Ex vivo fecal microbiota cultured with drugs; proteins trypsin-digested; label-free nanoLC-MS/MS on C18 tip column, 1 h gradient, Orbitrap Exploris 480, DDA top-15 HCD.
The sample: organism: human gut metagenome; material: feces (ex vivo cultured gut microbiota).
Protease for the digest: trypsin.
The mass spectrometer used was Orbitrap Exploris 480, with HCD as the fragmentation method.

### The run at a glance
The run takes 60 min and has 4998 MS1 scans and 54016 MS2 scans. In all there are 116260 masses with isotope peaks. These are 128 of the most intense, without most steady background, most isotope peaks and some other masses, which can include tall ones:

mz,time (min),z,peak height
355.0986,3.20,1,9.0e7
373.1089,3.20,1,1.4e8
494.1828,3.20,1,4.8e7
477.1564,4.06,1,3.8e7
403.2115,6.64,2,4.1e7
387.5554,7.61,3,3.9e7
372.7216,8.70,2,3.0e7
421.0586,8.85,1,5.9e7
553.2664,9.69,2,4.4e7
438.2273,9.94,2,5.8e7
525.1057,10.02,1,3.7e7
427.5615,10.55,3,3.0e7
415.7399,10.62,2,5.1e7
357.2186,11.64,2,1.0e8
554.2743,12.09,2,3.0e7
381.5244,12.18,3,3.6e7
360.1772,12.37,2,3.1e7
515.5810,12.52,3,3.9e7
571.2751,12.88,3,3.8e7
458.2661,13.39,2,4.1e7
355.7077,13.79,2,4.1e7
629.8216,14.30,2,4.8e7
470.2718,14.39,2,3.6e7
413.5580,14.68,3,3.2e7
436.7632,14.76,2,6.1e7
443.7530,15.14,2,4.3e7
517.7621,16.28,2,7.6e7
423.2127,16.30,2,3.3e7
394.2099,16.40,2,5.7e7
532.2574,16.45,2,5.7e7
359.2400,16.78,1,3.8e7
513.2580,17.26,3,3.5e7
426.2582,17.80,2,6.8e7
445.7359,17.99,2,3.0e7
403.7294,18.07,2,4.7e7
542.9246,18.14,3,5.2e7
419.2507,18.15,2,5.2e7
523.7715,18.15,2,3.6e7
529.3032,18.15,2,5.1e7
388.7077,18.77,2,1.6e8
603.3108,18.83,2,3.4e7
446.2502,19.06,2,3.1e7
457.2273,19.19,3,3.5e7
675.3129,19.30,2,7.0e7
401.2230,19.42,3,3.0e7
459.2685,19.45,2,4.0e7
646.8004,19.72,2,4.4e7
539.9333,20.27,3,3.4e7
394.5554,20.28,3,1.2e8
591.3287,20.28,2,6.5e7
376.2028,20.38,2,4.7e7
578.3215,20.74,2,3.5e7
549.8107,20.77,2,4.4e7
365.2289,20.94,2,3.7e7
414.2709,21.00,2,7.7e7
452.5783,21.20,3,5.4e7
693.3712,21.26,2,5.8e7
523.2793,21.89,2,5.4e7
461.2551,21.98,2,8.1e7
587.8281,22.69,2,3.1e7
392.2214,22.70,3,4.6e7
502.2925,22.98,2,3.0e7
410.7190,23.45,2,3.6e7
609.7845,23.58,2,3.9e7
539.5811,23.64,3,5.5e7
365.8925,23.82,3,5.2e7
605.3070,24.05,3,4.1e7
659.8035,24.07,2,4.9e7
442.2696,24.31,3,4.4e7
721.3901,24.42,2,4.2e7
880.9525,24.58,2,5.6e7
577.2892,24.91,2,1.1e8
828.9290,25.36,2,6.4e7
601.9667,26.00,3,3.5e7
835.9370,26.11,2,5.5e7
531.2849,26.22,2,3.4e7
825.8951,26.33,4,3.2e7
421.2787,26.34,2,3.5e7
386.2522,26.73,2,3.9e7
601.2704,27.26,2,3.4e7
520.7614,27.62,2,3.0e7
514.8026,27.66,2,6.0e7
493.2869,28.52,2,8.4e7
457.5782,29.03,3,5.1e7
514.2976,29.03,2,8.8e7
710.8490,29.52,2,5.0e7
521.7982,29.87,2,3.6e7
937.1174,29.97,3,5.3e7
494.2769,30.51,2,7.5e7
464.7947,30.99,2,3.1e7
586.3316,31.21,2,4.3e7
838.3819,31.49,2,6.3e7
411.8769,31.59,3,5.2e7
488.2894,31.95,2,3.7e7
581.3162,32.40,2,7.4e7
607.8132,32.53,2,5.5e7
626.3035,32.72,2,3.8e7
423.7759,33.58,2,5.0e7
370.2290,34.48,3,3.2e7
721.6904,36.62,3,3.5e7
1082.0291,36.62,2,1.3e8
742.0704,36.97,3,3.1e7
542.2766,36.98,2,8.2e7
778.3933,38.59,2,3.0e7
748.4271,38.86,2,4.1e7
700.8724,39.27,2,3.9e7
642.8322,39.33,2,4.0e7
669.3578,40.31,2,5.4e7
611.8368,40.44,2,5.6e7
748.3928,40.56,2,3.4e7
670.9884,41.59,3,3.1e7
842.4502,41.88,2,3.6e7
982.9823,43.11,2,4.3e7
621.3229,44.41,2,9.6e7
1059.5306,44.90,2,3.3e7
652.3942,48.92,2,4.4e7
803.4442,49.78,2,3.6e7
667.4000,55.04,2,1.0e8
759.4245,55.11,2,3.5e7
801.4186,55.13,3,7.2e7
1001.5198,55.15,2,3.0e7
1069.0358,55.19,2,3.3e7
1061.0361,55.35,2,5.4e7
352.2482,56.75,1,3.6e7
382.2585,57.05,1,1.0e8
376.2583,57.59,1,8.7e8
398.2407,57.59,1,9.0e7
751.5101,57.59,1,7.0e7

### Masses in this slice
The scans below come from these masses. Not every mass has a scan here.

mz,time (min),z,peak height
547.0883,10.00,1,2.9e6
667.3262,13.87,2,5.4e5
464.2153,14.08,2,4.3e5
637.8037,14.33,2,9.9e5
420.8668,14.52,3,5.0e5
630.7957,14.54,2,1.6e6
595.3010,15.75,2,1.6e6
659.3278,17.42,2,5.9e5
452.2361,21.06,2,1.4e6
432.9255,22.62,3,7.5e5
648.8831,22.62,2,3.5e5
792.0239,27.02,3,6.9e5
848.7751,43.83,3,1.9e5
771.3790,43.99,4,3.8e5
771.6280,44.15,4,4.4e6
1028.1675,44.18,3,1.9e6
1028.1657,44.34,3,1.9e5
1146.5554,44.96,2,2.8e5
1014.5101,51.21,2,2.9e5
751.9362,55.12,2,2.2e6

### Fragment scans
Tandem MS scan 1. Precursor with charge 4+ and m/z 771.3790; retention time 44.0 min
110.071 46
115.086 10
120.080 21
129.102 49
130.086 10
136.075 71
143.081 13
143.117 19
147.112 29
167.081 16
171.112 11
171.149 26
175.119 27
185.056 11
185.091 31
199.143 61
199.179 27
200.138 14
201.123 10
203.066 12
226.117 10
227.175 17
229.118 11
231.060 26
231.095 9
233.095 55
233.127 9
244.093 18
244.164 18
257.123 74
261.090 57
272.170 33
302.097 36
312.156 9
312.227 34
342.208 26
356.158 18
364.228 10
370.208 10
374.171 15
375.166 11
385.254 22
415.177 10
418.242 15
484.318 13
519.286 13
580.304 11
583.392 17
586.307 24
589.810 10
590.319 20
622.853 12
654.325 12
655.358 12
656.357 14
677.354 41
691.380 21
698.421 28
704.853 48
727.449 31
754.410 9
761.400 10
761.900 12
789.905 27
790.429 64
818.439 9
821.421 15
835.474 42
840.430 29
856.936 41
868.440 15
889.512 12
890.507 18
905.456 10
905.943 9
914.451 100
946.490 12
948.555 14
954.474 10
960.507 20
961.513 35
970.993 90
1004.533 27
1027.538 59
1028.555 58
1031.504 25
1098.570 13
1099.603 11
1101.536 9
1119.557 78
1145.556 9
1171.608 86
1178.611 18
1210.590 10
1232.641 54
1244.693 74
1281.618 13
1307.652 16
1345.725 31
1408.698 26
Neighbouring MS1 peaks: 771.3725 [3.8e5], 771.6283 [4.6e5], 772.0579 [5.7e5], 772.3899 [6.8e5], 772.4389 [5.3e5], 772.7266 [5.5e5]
What each peak is:
Imm-H 110.07
Imm-Y 136.08
y1 175.12
a2 203.07
b2 231.06
y2 272.17
b3 302.10
VVL internal 312.23
PYN internal 375.17
y3 385.25
b4 415.18
y7++ 418.24
y4 484.32
y5 583.39
y10++ 589.81
y11++ 654.33
b6 656.36
y6 698.42
y12++ 704.85
y13++ 761.40
y13++ isotope 761.90
y14++ 789.91
y7-NH3 818.44
y7 835.47
y15++ 840.43
b8 868.44
y8 948.56
b9 1031.50
b10 1145.56
y10 1178.61
y11 1307.65
y12 1408.70
Peptide: DDALKLDPYNEETGITEDDIHDVVLPR
P(correct): 99%

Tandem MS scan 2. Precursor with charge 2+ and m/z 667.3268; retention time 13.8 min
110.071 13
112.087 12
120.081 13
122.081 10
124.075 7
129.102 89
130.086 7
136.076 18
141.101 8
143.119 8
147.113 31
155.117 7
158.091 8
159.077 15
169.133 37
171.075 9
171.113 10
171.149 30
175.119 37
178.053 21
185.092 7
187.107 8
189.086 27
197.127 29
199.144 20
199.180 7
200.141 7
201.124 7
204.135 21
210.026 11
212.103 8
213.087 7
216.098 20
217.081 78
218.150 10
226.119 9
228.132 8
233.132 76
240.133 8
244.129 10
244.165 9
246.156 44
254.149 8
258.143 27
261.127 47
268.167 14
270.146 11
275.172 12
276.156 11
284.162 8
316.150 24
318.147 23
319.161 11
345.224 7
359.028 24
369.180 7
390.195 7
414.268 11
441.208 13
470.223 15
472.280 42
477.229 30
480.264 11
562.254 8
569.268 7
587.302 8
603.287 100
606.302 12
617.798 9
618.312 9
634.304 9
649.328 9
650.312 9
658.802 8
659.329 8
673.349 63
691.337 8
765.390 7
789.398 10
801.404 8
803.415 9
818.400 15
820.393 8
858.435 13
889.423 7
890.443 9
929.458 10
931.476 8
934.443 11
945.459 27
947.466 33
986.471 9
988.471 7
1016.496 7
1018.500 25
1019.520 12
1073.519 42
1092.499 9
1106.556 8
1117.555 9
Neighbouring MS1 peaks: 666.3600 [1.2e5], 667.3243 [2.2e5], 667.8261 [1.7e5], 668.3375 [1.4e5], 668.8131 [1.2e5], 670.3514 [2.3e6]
What each peak is:
y1-H2O 129.10
y1-NH3 130.09
y1 147.11
y2-NH3 187.11
b2-CH4SO 197.13
y2 204.14
GAS internal 216.10
a2 233.13
VSA-H2O internal 240.13
b3-CH4SO 254.15
VSA internal 258.14
b2 261.13
PVS internal 284.16
b3 318.15
y3 319.16
y4 390.20
PVSAD internal 470.22
y5 477.23
p-NH3++ 658.80
y7 673.35
y8 801.40
y9 858.44
y10 945.46
y11 1016.50
y12 1073.52
Peptide: M[+15.9949]LGASGQPVSADGK
P(correct): 99%

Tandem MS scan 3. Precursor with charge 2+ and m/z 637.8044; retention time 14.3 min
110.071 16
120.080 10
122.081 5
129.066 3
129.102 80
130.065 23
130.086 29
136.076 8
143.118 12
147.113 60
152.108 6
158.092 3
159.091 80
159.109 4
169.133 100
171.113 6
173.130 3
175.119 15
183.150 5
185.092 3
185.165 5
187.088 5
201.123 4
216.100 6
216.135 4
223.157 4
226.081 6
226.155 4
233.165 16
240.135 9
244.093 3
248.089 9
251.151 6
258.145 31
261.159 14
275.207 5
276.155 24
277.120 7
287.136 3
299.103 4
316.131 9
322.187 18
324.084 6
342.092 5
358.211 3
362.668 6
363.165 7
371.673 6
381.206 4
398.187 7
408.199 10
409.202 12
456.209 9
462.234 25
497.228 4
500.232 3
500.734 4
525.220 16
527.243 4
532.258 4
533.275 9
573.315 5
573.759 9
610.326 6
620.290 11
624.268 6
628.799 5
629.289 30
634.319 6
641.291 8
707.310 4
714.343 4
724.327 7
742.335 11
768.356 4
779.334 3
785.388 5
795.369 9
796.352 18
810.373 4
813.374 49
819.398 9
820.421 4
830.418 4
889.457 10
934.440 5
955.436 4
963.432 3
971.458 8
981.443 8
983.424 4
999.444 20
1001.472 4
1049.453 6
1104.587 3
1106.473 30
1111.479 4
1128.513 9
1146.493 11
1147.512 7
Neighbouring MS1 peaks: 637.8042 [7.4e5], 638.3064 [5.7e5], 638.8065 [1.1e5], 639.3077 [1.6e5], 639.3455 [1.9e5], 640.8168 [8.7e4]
What each peak is: none made
Peptide: no peptide assigned

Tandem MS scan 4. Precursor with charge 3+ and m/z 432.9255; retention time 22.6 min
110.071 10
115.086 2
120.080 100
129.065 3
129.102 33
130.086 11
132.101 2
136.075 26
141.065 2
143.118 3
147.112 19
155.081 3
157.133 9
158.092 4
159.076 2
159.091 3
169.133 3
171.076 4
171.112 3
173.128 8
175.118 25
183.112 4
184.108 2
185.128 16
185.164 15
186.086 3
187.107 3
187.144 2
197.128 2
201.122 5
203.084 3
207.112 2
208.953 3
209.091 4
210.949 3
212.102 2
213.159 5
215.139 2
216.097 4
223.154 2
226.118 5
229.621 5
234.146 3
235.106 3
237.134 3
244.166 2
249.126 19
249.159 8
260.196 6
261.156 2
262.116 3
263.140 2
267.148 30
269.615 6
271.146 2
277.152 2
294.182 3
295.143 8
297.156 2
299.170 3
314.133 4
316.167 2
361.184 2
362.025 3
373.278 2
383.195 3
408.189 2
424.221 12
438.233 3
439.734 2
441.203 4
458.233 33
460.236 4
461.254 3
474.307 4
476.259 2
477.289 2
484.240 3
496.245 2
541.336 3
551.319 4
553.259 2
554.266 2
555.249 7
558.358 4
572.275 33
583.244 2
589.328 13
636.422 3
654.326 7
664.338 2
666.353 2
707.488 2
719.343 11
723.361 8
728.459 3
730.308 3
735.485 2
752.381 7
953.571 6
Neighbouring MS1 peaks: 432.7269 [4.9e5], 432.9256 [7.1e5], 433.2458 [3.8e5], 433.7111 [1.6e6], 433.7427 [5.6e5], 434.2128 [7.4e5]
What each peak is:
y1-H2O 129.10
y1-NH3 130.09
y1 147.11
y3++ 187.14
b2 216.10
y2 260.20
y3 373.28
b4-NH3 424.22
y9++ 477.29
y10++ 541.34
y5 558.36
y7 728.46
y9 953.57
Peptide: TNKPQAVNALLK
P(correct): 90%

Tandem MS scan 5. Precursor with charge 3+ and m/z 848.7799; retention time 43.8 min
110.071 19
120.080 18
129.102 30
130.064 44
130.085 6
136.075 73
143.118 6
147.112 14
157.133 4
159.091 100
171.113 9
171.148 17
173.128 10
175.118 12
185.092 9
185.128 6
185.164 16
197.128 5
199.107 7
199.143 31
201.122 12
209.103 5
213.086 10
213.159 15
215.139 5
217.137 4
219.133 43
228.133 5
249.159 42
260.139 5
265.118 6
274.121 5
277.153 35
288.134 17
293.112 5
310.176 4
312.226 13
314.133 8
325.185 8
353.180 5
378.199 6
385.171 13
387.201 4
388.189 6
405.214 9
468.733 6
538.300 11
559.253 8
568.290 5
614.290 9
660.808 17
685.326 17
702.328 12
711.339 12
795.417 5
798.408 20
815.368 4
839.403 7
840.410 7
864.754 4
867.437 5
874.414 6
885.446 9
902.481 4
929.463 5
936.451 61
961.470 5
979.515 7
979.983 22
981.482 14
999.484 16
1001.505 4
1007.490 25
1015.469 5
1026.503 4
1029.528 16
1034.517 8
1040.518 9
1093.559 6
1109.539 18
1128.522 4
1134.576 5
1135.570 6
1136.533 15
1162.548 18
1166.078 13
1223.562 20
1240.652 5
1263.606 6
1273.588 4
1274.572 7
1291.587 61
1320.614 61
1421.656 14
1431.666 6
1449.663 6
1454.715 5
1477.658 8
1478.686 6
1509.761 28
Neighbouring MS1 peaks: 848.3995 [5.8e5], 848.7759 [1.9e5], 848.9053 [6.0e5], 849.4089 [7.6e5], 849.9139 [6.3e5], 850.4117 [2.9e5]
What each peak is:
Imm-Y 136.08
a2 171.15
y1 175.12
b2 199.14
b3 312.23
y19++ 1034.52
y9 1040.52
y14 1509.76
Peptide: VVLYPDMSKPTATVNMTYLVGSR with an M+2 precursor
P(correct): 45%

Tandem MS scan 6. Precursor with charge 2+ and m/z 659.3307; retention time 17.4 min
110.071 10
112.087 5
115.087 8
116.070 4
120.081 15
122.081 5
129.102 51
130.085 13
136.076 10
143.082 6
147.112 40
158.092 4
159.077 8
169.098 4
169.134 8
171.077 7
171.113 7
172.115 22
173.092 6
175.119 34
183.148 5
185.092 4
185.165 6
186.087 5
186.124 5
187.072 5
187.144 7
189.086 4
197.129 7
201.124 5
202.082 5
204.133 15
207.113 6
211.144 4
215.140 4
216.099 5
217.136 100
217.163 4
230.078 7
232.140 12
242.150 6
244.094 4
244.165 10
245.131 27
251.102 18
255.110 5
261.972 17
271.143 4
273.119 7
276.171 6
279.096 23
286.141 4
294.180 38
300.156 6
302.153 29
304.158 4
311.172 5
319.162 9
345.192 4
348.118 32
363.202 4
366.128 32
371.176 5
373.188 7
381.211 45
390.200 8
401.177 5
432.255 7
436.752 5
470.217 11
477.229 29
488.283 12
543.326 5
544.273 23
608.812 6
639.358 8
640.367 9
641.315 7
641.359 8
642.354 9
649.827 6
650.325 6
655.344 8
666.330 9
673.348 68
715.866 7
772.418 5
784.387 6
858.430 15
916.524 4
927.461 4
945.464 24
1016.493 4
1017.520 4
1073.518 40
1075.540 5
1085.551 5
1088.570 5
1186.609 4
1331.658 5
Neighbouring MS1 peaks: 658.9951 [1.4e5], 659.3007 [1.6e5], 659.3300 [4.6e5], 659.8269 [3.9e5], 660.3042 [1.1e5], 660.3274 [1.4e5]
Relative to scan 2, the neutral mass is about 15.99 Da lighter. The peaks in common include scan 2's y3, y4, y5, y7, y9, y10, y11 and y12. Shifted by that mass: that scan's b2 to 245.13, b3 to 302.15.
What each peak is:
y1-H2O 129.10
y1-NH3 130.09
y1 147.11
y2-H2O 186.12
y2 204.13
GAS internal 216.10
a2 217.14
LGA internal 242.15
ADG internal 244.09
b2 245.13
SGQ-H2O internal 255.11
SGQ internal 273.12
b3 302.15
y3 319.16
a4 345.19
b4 373.19
y4 390.20
y5 477.23
p-H2O++ 650.33
y7-H2O 655.34
y7 673.35
y8-NH3 784.39
y9 858.43
y10-H2O 927.46
y10 945.46
y11 1016.49
y12 1073.52
y13 1186.61
Peptide: MLGASGQPVSADGK
P(correct): 99%

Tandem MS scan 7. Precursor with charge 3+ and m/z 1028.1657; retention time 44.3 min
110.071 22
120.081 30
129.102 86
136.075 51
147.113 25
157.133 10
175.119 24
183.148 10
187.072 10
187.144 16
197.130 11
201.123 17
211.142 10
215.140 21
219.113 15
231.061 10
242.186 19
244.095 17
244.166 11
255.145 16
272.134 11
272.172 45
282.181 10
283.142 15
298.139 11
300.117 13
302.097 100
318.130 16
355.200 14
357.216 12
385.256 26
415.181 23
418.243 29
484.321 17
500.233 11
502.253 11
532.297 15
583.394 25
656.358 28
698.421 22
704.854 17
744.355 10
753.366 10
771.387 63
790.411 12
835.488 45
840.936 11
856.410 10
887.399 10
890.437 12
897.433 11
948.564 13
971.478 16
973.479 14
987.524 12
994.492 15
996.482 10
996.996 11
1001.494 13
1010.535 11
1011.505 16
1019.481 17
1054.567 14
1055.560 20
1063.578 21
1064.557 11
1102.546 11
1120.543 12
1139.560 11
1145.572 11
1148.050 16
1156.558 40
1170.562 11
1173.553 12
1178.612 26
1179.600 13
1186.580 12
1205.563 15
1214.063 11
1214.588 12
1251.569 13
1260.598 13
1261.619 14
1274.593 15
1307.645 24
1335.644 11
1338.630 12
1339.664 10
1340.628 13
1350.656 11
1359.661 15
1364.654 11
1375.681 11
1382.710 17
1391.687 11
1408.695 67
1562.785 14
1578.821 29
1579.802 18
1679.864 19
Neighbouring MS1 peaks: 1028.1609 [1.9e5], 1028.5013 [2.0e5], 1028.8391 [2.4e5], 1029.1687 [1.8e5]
The same neutral mass as scan 1, in a different charge state and at about the same time. Shared peaks include that scan's y6, y7, y7++, y8, y10, y11, y12 and y12++.
What each peak is:
Imm-H 110.07
Imm-Y 136.08
y1 175.12
LP-CO internal 183.15
DA internal 187.07
IT-CO internal 187.14
IT-H2O internal 197.13
LP internal 211.14
IT internal 215.14
b2 231.06
LK internal 242.19
y2-NH3 255.15
y2 272.17
b3 302.10
KLD internal 357.22
y3 385.26
b4 415.18
y7++ 418.24
y4 484.32
y9++ 532.30
y5 583.39
b6 656.36
y6 698.42
y12++ 704.85
b7-H2O 753.37
b7 771.39
y7 835.49
y8 948.56
y9 1063.58
y20-NH3++ 1148.05
y20++ 1156.56
y10 1178.61
y21-NH3++ 1205.56
y21++ 1214.06
y22-H2O++ 1261.62
b11 1274.59
y11 1307.65
b24-H2O++ 1340.63
y24-NH3++ 1382.71
y12-NH3 1391.69
y12 1408.70
y14 1578.82
y15 1679.86
Peptide: DDALKLDPYNEETGITEDDIHDVVLPR
P(correct): 99%

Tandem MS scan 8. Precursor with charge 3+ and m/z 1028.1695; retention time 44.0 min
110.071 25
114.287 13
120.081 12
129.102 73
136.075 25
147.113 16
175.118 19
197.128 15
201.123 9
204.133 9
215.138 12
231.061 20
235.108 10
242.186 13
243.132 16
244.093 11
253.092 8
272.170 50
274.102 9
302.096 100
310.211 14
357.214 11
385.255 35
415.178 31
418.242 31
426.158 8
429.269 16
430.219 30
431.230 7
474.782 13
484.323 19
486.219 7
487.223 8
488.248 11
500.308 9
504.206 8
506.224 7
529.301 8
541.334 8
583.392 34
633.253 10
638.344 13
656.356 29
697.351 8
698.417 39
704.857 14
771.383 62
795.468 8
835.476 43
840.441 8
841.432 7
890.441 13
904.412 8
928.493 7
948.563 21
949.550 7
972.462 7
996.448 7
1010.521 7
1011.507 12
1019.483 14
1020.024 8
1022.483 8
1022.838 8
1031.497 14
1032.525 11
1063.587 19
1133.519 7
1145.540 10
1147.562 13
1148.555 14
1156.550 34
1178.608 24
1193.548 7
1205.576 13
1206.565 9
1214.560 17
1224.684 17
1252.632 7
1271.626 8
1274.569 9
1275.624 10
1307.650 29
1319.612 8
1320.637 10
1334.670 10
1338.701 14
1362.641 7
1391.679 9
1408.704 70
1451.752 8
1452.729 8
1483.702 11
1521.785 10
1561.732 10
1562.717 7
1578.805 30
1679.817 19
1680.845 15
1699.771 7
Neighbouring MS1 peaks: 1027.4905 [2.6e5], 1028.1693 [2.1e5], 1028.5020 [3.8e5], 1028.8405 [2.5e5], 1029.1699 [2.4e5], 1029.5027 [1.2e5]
Same neutral mass as scan 1, in a different charge state and at about the same time. Shared peaks include that scan's y7, y7++, y8, y10, y11, y12, y12++ and y15++.
What each peak is:
Imm-H 110.07
Imm-Y 136.08
y1 175.12
IT-H2O internal 197.13
IT internal 215.14
b2 231.06
LK internal 242.19
NE internal 244.09
HD internal 253.09
y2 272.17
a3 274.10
b3 302.10
VLP internal 310.21
KLD internal 357.21
y3 385.26
b4 415.18
y7++ 418.24
y8++ 474.78
y4 484.32
PYNE internal 504.21
y5 583.39
PYNEE internal 633.25
b6-H2O 638.34
b6 656.36
y6 698.42
y12++ 704.86
b7 771.38
y7 835.48
y15++ 840.44
y8 948.56
p-NH3+++ 1022.48
b9 1031.50
y9 1063.59
b10 1145.54
y20-H2O++ 1147.56
y20++ 1156.55
y10 1178.61
b11 1274.57
y11 1307.65
y23++ 1334.67
y12-NH3 1391.68
y12 1408.70
y13 1521.79
y14 1578.81
Peptide: DDALKLDPYNEETGITEDDIHDVVLPR
P(correct): 99%

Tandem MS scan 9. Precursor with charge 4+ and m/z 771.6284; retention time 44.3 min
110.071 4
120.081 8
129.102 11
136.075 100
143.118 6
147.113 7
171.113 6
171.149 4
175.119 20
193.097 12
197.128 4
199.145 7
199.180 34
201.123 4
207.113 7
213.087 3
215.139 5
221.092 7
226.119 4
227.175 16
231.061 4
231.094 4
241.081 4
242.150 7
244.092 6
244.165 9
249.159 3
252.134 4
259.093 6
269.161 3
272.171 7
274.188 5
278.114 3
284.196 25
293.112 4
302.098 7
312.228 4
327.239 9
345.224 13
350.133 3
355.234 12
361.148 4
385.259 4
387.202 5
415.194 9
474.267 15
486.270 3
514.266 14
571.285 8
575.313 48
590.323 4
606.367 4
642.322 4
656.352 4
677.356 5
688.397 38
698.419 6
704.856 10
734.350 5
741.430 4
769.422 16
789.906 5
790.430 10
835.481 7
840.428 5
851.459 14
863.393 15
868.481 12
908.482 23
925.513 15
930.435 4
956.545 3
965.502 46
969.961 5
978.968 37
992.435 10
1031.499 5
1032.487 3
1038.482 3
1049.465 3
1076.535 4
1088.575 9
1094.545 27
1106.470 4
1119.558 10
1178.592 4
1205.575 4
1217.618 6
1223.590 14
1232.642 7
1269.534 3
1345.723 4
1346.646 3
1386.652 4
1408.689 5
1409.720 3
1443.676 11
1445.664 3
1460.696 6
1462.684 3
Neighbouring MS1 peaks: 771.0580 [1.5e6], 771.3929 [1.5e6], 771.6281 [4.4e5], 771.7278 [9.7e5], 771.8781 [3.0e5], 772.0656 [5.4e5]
What each peak is:
Imm-H 110.07
Imm-Y 136.08
y1 175.12
b2 231.06
y2 272.17
b3 302.10
VVL internal 312.23
y3 385.26
b6 656.35
y6 698.42
y12++ 704.86
y14++ 789.91
y7 835.48
y15++ 840.43
b9 1031.50
y21-NH3++ 1205.58
y12 1408.69
b26-H2O++ 1445.66
Peptide: DDALKLDPYNEETGITEDDIHDVVLPR with an M+1 precursor
P(correct): 85%

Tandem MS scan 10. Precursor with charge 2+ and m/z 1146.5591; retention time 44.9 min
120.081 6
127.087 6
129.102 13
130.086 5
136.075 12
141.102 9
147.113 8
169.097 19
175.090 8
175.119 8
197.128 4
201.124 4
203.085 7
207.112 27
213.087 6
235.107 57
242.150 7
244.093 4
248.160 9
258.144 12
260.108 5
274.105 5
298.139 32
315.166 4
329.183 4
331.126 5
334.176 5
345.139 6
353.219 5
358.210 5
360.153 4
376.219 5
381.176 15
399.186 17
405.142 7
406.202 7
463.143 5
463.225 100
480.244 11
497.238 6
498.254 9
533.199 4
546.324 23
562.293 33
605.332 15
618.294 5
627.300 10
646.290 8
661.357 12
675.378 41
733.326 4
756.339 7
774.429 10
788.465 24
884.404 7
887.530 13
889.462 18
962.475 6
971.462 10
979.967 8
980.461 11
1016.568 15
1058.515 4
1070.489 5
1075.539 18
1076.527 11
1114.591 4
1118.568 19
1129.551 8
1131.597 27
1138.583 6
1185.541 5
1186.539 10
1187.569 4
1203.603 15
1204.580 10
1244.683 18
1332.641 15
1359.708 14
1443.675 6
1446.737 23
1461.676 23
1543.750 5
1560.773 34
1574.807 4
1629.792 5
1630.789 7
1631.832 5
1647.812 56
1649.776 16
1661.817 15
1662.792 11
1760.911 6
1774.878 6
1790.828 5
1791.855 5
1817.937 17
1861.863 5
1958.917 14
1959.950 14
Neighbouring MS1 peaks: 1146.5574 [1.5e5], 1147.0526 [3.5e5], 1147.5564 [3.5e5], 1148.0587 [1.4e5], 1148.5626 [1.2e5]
What each peak is:
y1-H2O 129.10
y1-NH3 130.09
Imm-Y 136.08
y1 147.11
a2 207.11
b2 235.11
y2 248.16
PAE internal 298.14
b3 334.18
y3-H2O 358.21
y3 376.22
PAET internal 399.19
PAETV internal 498.25
y5 546.32
PAETVE internal 627.30
y6 661.36
y7 774.43
y8 889.46
y17-NH3++ 971.46
y17++ 979.97
y17++ isotope 980.46
y9-NH3 1058.52
y9 1075.54
y10 1203.60
y11 1332.64
y12-H2O 1443.68
y12 1461.68
y13-NH3 1543.75
y13 1560.77
y14 1661.82
y15 1790.83
y16 1861.86
y17 1958.92
Peptide: AYVPAETVEEQWDLDGLQTK
P(correct): 99%

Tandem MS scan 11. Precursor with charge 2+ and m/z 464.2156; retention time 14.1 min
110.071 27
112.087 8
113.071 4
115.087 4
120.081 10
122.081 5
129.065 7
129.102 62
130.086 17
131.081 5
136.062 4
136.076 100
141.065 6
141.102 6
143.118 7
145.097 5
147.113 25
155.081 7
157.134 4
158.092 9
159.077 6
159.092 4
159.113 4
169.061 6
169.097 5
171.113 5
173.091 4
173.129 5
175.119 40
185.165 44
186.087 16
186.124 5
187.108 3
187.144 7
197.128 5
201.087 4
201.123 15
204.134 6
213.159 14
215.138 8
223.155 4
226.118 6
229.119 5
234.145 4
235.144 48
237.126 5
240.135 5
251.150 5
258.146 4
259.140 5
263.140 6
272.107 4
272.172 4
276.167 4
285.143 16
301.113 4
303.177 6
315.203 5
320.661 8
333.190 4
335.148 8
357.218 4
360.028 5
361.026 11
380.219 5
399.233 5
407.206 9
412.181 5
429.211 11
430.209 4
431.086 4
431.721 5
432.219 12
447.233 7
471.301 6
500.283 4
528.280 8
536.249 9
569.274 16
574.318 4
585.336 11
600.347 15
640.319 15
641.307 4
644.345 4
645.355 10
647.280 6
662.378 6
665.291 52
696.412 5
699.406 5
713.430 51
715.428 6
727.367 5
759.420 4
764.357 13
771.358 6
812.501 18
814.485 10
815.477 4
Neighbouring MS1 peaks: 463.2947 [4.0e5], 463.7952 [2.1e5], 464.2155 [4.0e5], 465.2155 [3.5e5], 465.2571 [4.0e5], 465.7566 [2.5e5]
What each peak is:
Imm-R-NH3 112.09
Imm-Y 136.08
y1-NH3 158.09
y1 175.12
a2 235.14
y2-NH3 259.14
b2 263.14
y2 276.17
y3 407.21
y4 536.25
y5-H2O 647.28
y5 665.29
y6 764.36
Peptide: YVEEMTR
P(correct): 95%

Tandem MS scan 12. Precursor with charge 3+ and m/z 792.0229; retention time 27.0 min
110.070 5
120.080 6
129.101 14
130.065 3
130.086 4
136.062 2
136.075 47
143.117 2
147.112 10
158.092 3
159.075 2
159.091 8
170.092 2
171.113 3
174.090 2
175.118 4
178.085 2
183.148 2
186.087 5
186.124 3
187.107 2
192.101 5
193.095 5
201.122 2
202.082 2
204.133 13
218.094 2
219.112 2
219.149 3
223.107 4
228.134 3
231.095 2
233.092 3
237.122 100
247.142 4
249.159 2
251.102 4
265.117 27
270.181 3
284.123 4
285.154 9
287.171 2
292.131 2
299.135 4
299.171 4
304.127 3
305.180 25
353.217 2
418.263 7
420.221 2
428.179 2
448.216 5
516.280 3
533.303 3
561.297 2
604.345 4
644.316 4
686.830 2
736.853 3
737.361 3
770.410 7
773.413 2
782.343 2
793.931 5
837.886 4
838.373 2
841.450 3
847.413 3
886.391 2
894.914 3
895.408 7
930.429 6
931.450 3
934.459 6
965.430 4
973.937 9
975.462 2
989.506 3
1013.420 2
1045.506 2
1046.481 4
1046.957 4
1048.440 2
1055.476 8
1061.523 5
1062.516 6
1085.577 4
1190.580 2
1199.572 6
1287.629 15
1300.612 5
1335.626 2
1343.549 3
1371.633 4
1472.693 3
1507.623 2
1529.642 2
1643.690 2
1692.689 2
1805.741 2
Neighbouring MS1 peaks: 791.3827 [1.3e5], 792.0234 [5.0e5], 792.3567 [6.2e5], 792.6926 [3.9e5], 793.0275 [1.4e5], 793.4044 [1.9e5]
What each peak is:
Imm-H 110.07
y1-H2O 129.10
y1-NH3 130.09
Imm-Y 136.08
y1 147.11
AN-CO internal 158.09
SA internal 159.08
Imm-W 159.09
AN internal 186.09
y2-H2O 186.12
y2-NH3 187.11
y4-NH3++ 201.12
NS internal 202.08
y2 204.13
YS-CO internal 223.11
YS-H2O internal 233.09
a2 237.12
YS internal 251.10
b2 265.12
y3-H2O 287.17
y3 305.18
y4 418.26
b3 428.18
y5 604.35
y13++ 736.85
y13++ isotope 737.36
y15++ 837.89
y7 847.41
y16-NH3++ 886.39
y16++ 894.91
y16++ isotope 895.41
y17++ 930.43
y8 934.46
y18-NH3++ 965.43
y18++ 973.94
y19-NH3++ 1046.96
y19++ 1055.48
y9 1062.52
y10 1199.57
y11 1300.61
y13 1472.69
Peptide: TYYSANSDTATHQSNEWITGK
P(correct): 99%

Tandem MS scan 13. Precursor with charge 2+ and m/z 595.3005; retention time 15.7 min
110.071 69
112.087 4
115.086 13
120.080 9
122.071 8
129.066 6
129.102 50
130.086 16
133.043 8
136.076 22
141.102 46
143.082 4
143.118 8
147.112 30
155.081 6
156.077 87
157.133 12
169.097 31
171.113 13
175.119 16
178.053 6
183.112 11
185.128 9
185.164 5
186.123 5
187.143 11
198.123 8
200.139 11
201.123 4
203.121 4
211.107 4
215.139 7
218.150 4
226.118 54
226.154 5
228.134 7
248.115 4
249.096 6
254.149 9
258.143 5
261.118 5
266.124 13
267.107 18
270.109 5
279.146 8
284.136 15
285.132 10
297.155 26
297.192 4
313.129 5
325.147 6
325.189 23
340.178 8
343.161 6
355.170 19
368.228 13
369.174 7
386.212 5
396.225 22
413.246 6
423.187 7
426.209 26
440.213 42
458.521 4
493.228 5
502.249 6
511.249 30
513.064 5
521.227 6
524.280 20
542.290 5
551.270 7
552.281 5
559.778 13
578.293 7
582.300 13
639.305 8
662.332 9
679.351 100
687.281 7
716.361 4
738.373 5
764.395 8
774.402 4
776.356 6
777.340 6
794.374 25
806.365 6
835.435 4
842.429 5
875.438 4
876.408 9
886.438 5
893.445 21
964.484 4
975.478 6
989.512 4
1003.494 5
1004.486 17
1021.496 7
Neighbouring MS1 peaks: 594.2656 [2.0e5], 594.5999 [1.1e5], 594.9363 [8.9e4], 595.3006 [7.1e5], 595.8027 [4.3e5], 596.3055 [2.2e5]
What each peak is:
Imm-H 110.07
AA-CO internal 115.09
a2 141.10
AA internal 143.08
VA-CO internal 143.12
PG internal 155.08
y1 156.08
b2 169.10
VA internal 171.11
PQ-CO internal 198.12
QV-CO internal 200.14
PQ internal 226.12
QV internal 228.13
PGV internal 254.15
y2-H2O 266.12
y2-NH3 267.11
DPG internal 270.11
b3-H2O 279.15
y2 284.14
b3 297.16
PQV internal 325.19
y7++ 340.18
QVD internal 343.16
y3 355.17
a4 368.23
VDPG internal 369.17
b4 396.23
y4 426.21
PQVD internal 440.21
y10-H2O++ 502.25
b5 511.25
PGVAAQ internal 524.28
y11-NH3++ 551.27
y11++ 559.78
y6 582.30
y7-NH3 662.33
y7 679.35
b8 764.40
y8-H2O 776.36
y8-NH3 777.34
y8 794.37
b9 835.44
y9-H2O 875.44
y9-NH3 876.41
y9 893.45
y10-H2O 1003.49
y10-NH3 1004.49
y10 1021.50
Peptide: APQVDPGVAAQH
P(correct): 99%

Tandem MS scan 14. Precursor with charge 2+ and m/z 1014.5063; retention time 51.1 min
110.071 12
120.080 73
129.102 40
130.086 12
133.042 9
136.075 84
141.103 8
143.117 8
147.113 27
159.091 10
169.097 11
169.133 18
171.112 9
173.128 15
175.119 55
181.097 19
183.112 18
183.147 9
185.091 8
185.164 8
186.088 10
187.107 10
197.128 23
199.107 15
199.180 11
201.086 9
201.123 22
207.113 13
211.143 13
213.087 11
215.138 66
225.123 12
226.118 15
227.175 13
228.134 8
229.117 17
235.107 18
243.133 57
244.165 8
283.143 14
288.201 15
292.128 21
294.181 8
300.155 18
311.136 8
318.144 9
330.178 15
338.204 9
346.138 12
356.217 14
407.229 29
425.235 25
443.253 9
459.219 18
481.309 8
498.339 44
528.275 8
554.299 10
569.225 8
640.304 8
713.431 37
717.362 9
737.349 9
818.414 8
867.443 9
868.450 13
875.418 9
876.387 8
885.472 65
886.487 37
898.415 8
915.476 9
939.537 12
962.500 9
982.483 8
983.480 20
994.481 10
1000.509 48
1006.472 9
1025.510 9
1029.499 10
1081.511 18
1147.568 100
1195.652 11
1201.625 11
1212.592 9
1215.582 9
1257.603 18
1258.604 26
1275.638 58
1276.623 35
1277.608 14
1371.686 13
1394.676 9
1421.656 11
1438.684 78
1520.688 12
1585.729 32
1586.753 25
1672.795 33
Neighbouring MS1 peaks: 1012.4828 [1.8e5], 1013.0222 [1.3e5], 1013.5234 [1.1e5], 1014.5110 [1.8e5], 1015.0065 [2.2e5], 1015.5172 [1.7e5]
What each peak is: none made
Peptide: unknown

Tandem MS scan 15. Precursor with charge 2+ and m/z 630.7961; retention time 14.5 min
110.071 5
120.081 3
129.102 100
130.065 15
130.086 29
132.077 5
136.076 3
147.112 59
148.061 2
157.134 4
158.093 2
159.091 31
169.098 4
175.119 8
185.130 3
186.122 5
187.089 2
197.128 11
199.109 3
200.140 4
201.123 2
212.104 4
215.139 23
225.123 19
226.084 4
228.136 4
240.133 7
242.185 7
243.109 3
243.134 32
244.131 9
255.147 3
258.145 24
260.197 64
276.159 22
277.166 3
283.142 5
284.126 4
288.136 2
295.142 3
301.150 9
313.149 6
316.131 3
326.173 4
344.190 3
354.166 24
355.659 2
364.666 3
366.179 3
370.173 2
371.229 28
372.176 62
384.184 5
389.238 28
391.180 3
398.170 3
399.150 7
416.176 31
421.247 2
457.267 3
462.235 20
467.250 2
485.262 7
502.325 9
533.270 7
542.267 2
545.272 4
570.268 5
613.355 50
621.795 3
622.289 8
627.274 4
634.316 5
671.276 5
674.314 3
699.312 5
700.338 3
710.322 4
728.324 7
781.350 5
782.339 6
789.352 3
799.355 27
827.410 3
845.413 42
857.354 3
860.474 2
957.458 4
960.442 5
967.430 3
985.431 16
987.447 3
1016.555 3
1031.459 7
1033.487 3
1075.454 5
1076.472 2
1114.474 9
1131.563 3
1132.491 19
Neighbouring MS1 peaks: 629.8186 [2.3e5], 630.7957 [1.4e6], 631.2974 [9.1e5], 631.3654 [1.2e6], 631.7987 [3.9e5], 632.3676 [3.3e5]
What each peak is:
y1-H2O 129.10
y1-NH3 130.09
y1 147.11
Imm-W 159.09
b2-NH3 169.10
b2 186.12
y2-H2O 258.15
y2 276.16
b3-H2O 283.14
b3-NH3 284.13
b3 301.15
PNT internal 313.15
b7-H2O++ 355.66
b7++ 364.67
PNTA internal 384.18
b8-H2O++ 391.18
b4-H2O 398.17
b4-NH3 399.15
b4 416.18
y3 462.24
y4 533.27
PNTAW internal 570.27
p-H2O++ 621.80
p-NH3++ 622.29
b6 627.27
y5 634.32
PNTAWE internal 699.31
b7-H2O 710.32
b7 728.32
b8-H2O 781.35
b8-NH3 782.34
b8 799.36
y7-H2O 827.41
y7 845.41
y8 960.44
b9-H2O 967.43
b9 985.43
y9 1075.45
b10 1114.47
y10 1132.49
Peptide: KGDDPNTAWEK
P(correct): 99%

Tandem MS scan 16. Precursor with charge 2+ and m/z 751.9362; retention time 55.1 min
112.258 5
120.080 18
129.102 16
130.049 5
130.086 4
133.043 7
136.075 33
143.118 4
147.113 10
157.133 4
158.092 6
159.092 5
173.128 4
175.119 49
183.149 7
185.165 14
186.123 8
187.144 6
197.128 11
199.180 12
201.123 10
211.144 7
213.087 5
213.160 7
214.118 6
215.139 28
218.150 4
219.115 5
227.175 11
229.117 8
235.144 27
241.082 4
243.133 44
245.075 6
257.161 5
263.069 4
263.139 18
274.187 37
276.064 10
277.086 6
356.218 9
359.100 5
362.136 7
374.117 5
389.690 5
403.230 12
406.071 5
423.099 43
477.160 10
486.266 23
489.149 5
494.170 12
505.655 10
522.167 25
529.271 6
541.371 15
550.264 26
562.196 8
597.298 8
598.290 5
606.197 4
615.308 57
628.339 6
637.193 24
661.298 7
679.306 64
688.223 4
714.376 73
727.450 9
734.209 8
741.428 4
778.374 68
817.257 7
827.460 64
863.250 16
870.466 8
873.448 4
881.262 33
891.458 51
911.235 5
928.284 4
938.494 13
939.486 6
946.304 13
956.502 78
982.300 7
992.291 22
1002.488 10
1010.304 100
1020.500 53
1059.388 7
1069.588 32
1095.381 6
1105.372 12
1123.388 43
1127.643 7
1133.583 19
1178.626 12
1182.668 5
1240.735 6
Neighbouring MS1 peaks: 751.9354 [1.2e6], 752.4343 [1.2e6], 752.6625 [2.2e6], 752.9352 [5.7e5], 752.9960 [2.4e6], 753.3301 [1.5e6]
What each peak is: none made
Peptide: none found

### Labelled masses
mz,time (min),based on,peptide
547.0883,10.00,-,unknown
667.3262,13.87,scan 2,M[+15.9949]LGASGQPVSADGK
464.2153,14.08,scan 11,YVEEMTR
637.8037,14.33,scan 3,unknown
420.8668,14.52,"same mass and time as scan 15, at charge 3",KGDDPNTAWEK
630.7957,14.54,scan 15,KGDDPNTAWEK
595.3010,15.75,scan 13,APQVDPGVAAQH
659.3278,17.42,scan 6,MLGASGQPVSADGK
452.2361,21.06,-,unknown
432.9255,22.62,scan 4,TNKPQAVNALLK
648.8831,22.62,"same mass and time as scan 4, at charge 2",TNKPQAVNALLK
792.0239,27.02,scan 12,TYYSANSDTATHQSNEWITGK
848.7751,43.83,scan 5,VVLYPDMSKPTATVNMTYLVGSR with an M+2 precursor (only a guess)
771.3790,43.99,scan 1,DDALKLDPYNEETGITEDDIHDVVLPR
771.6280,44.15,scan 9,DDALKLDPYNEETGITEDDIHDVVLPR with an M+1 precursor
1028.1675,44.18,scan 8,DDALKLDPYNEETGITEDDIHDVVLPR
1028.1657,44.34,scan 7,DDALKLDPYNEETGITEDDIHDVVLPR
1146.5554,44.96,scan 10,AYVPAETVEEQWDLDGLQTK
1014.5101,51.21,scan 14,unknown
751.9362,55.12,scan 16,unknown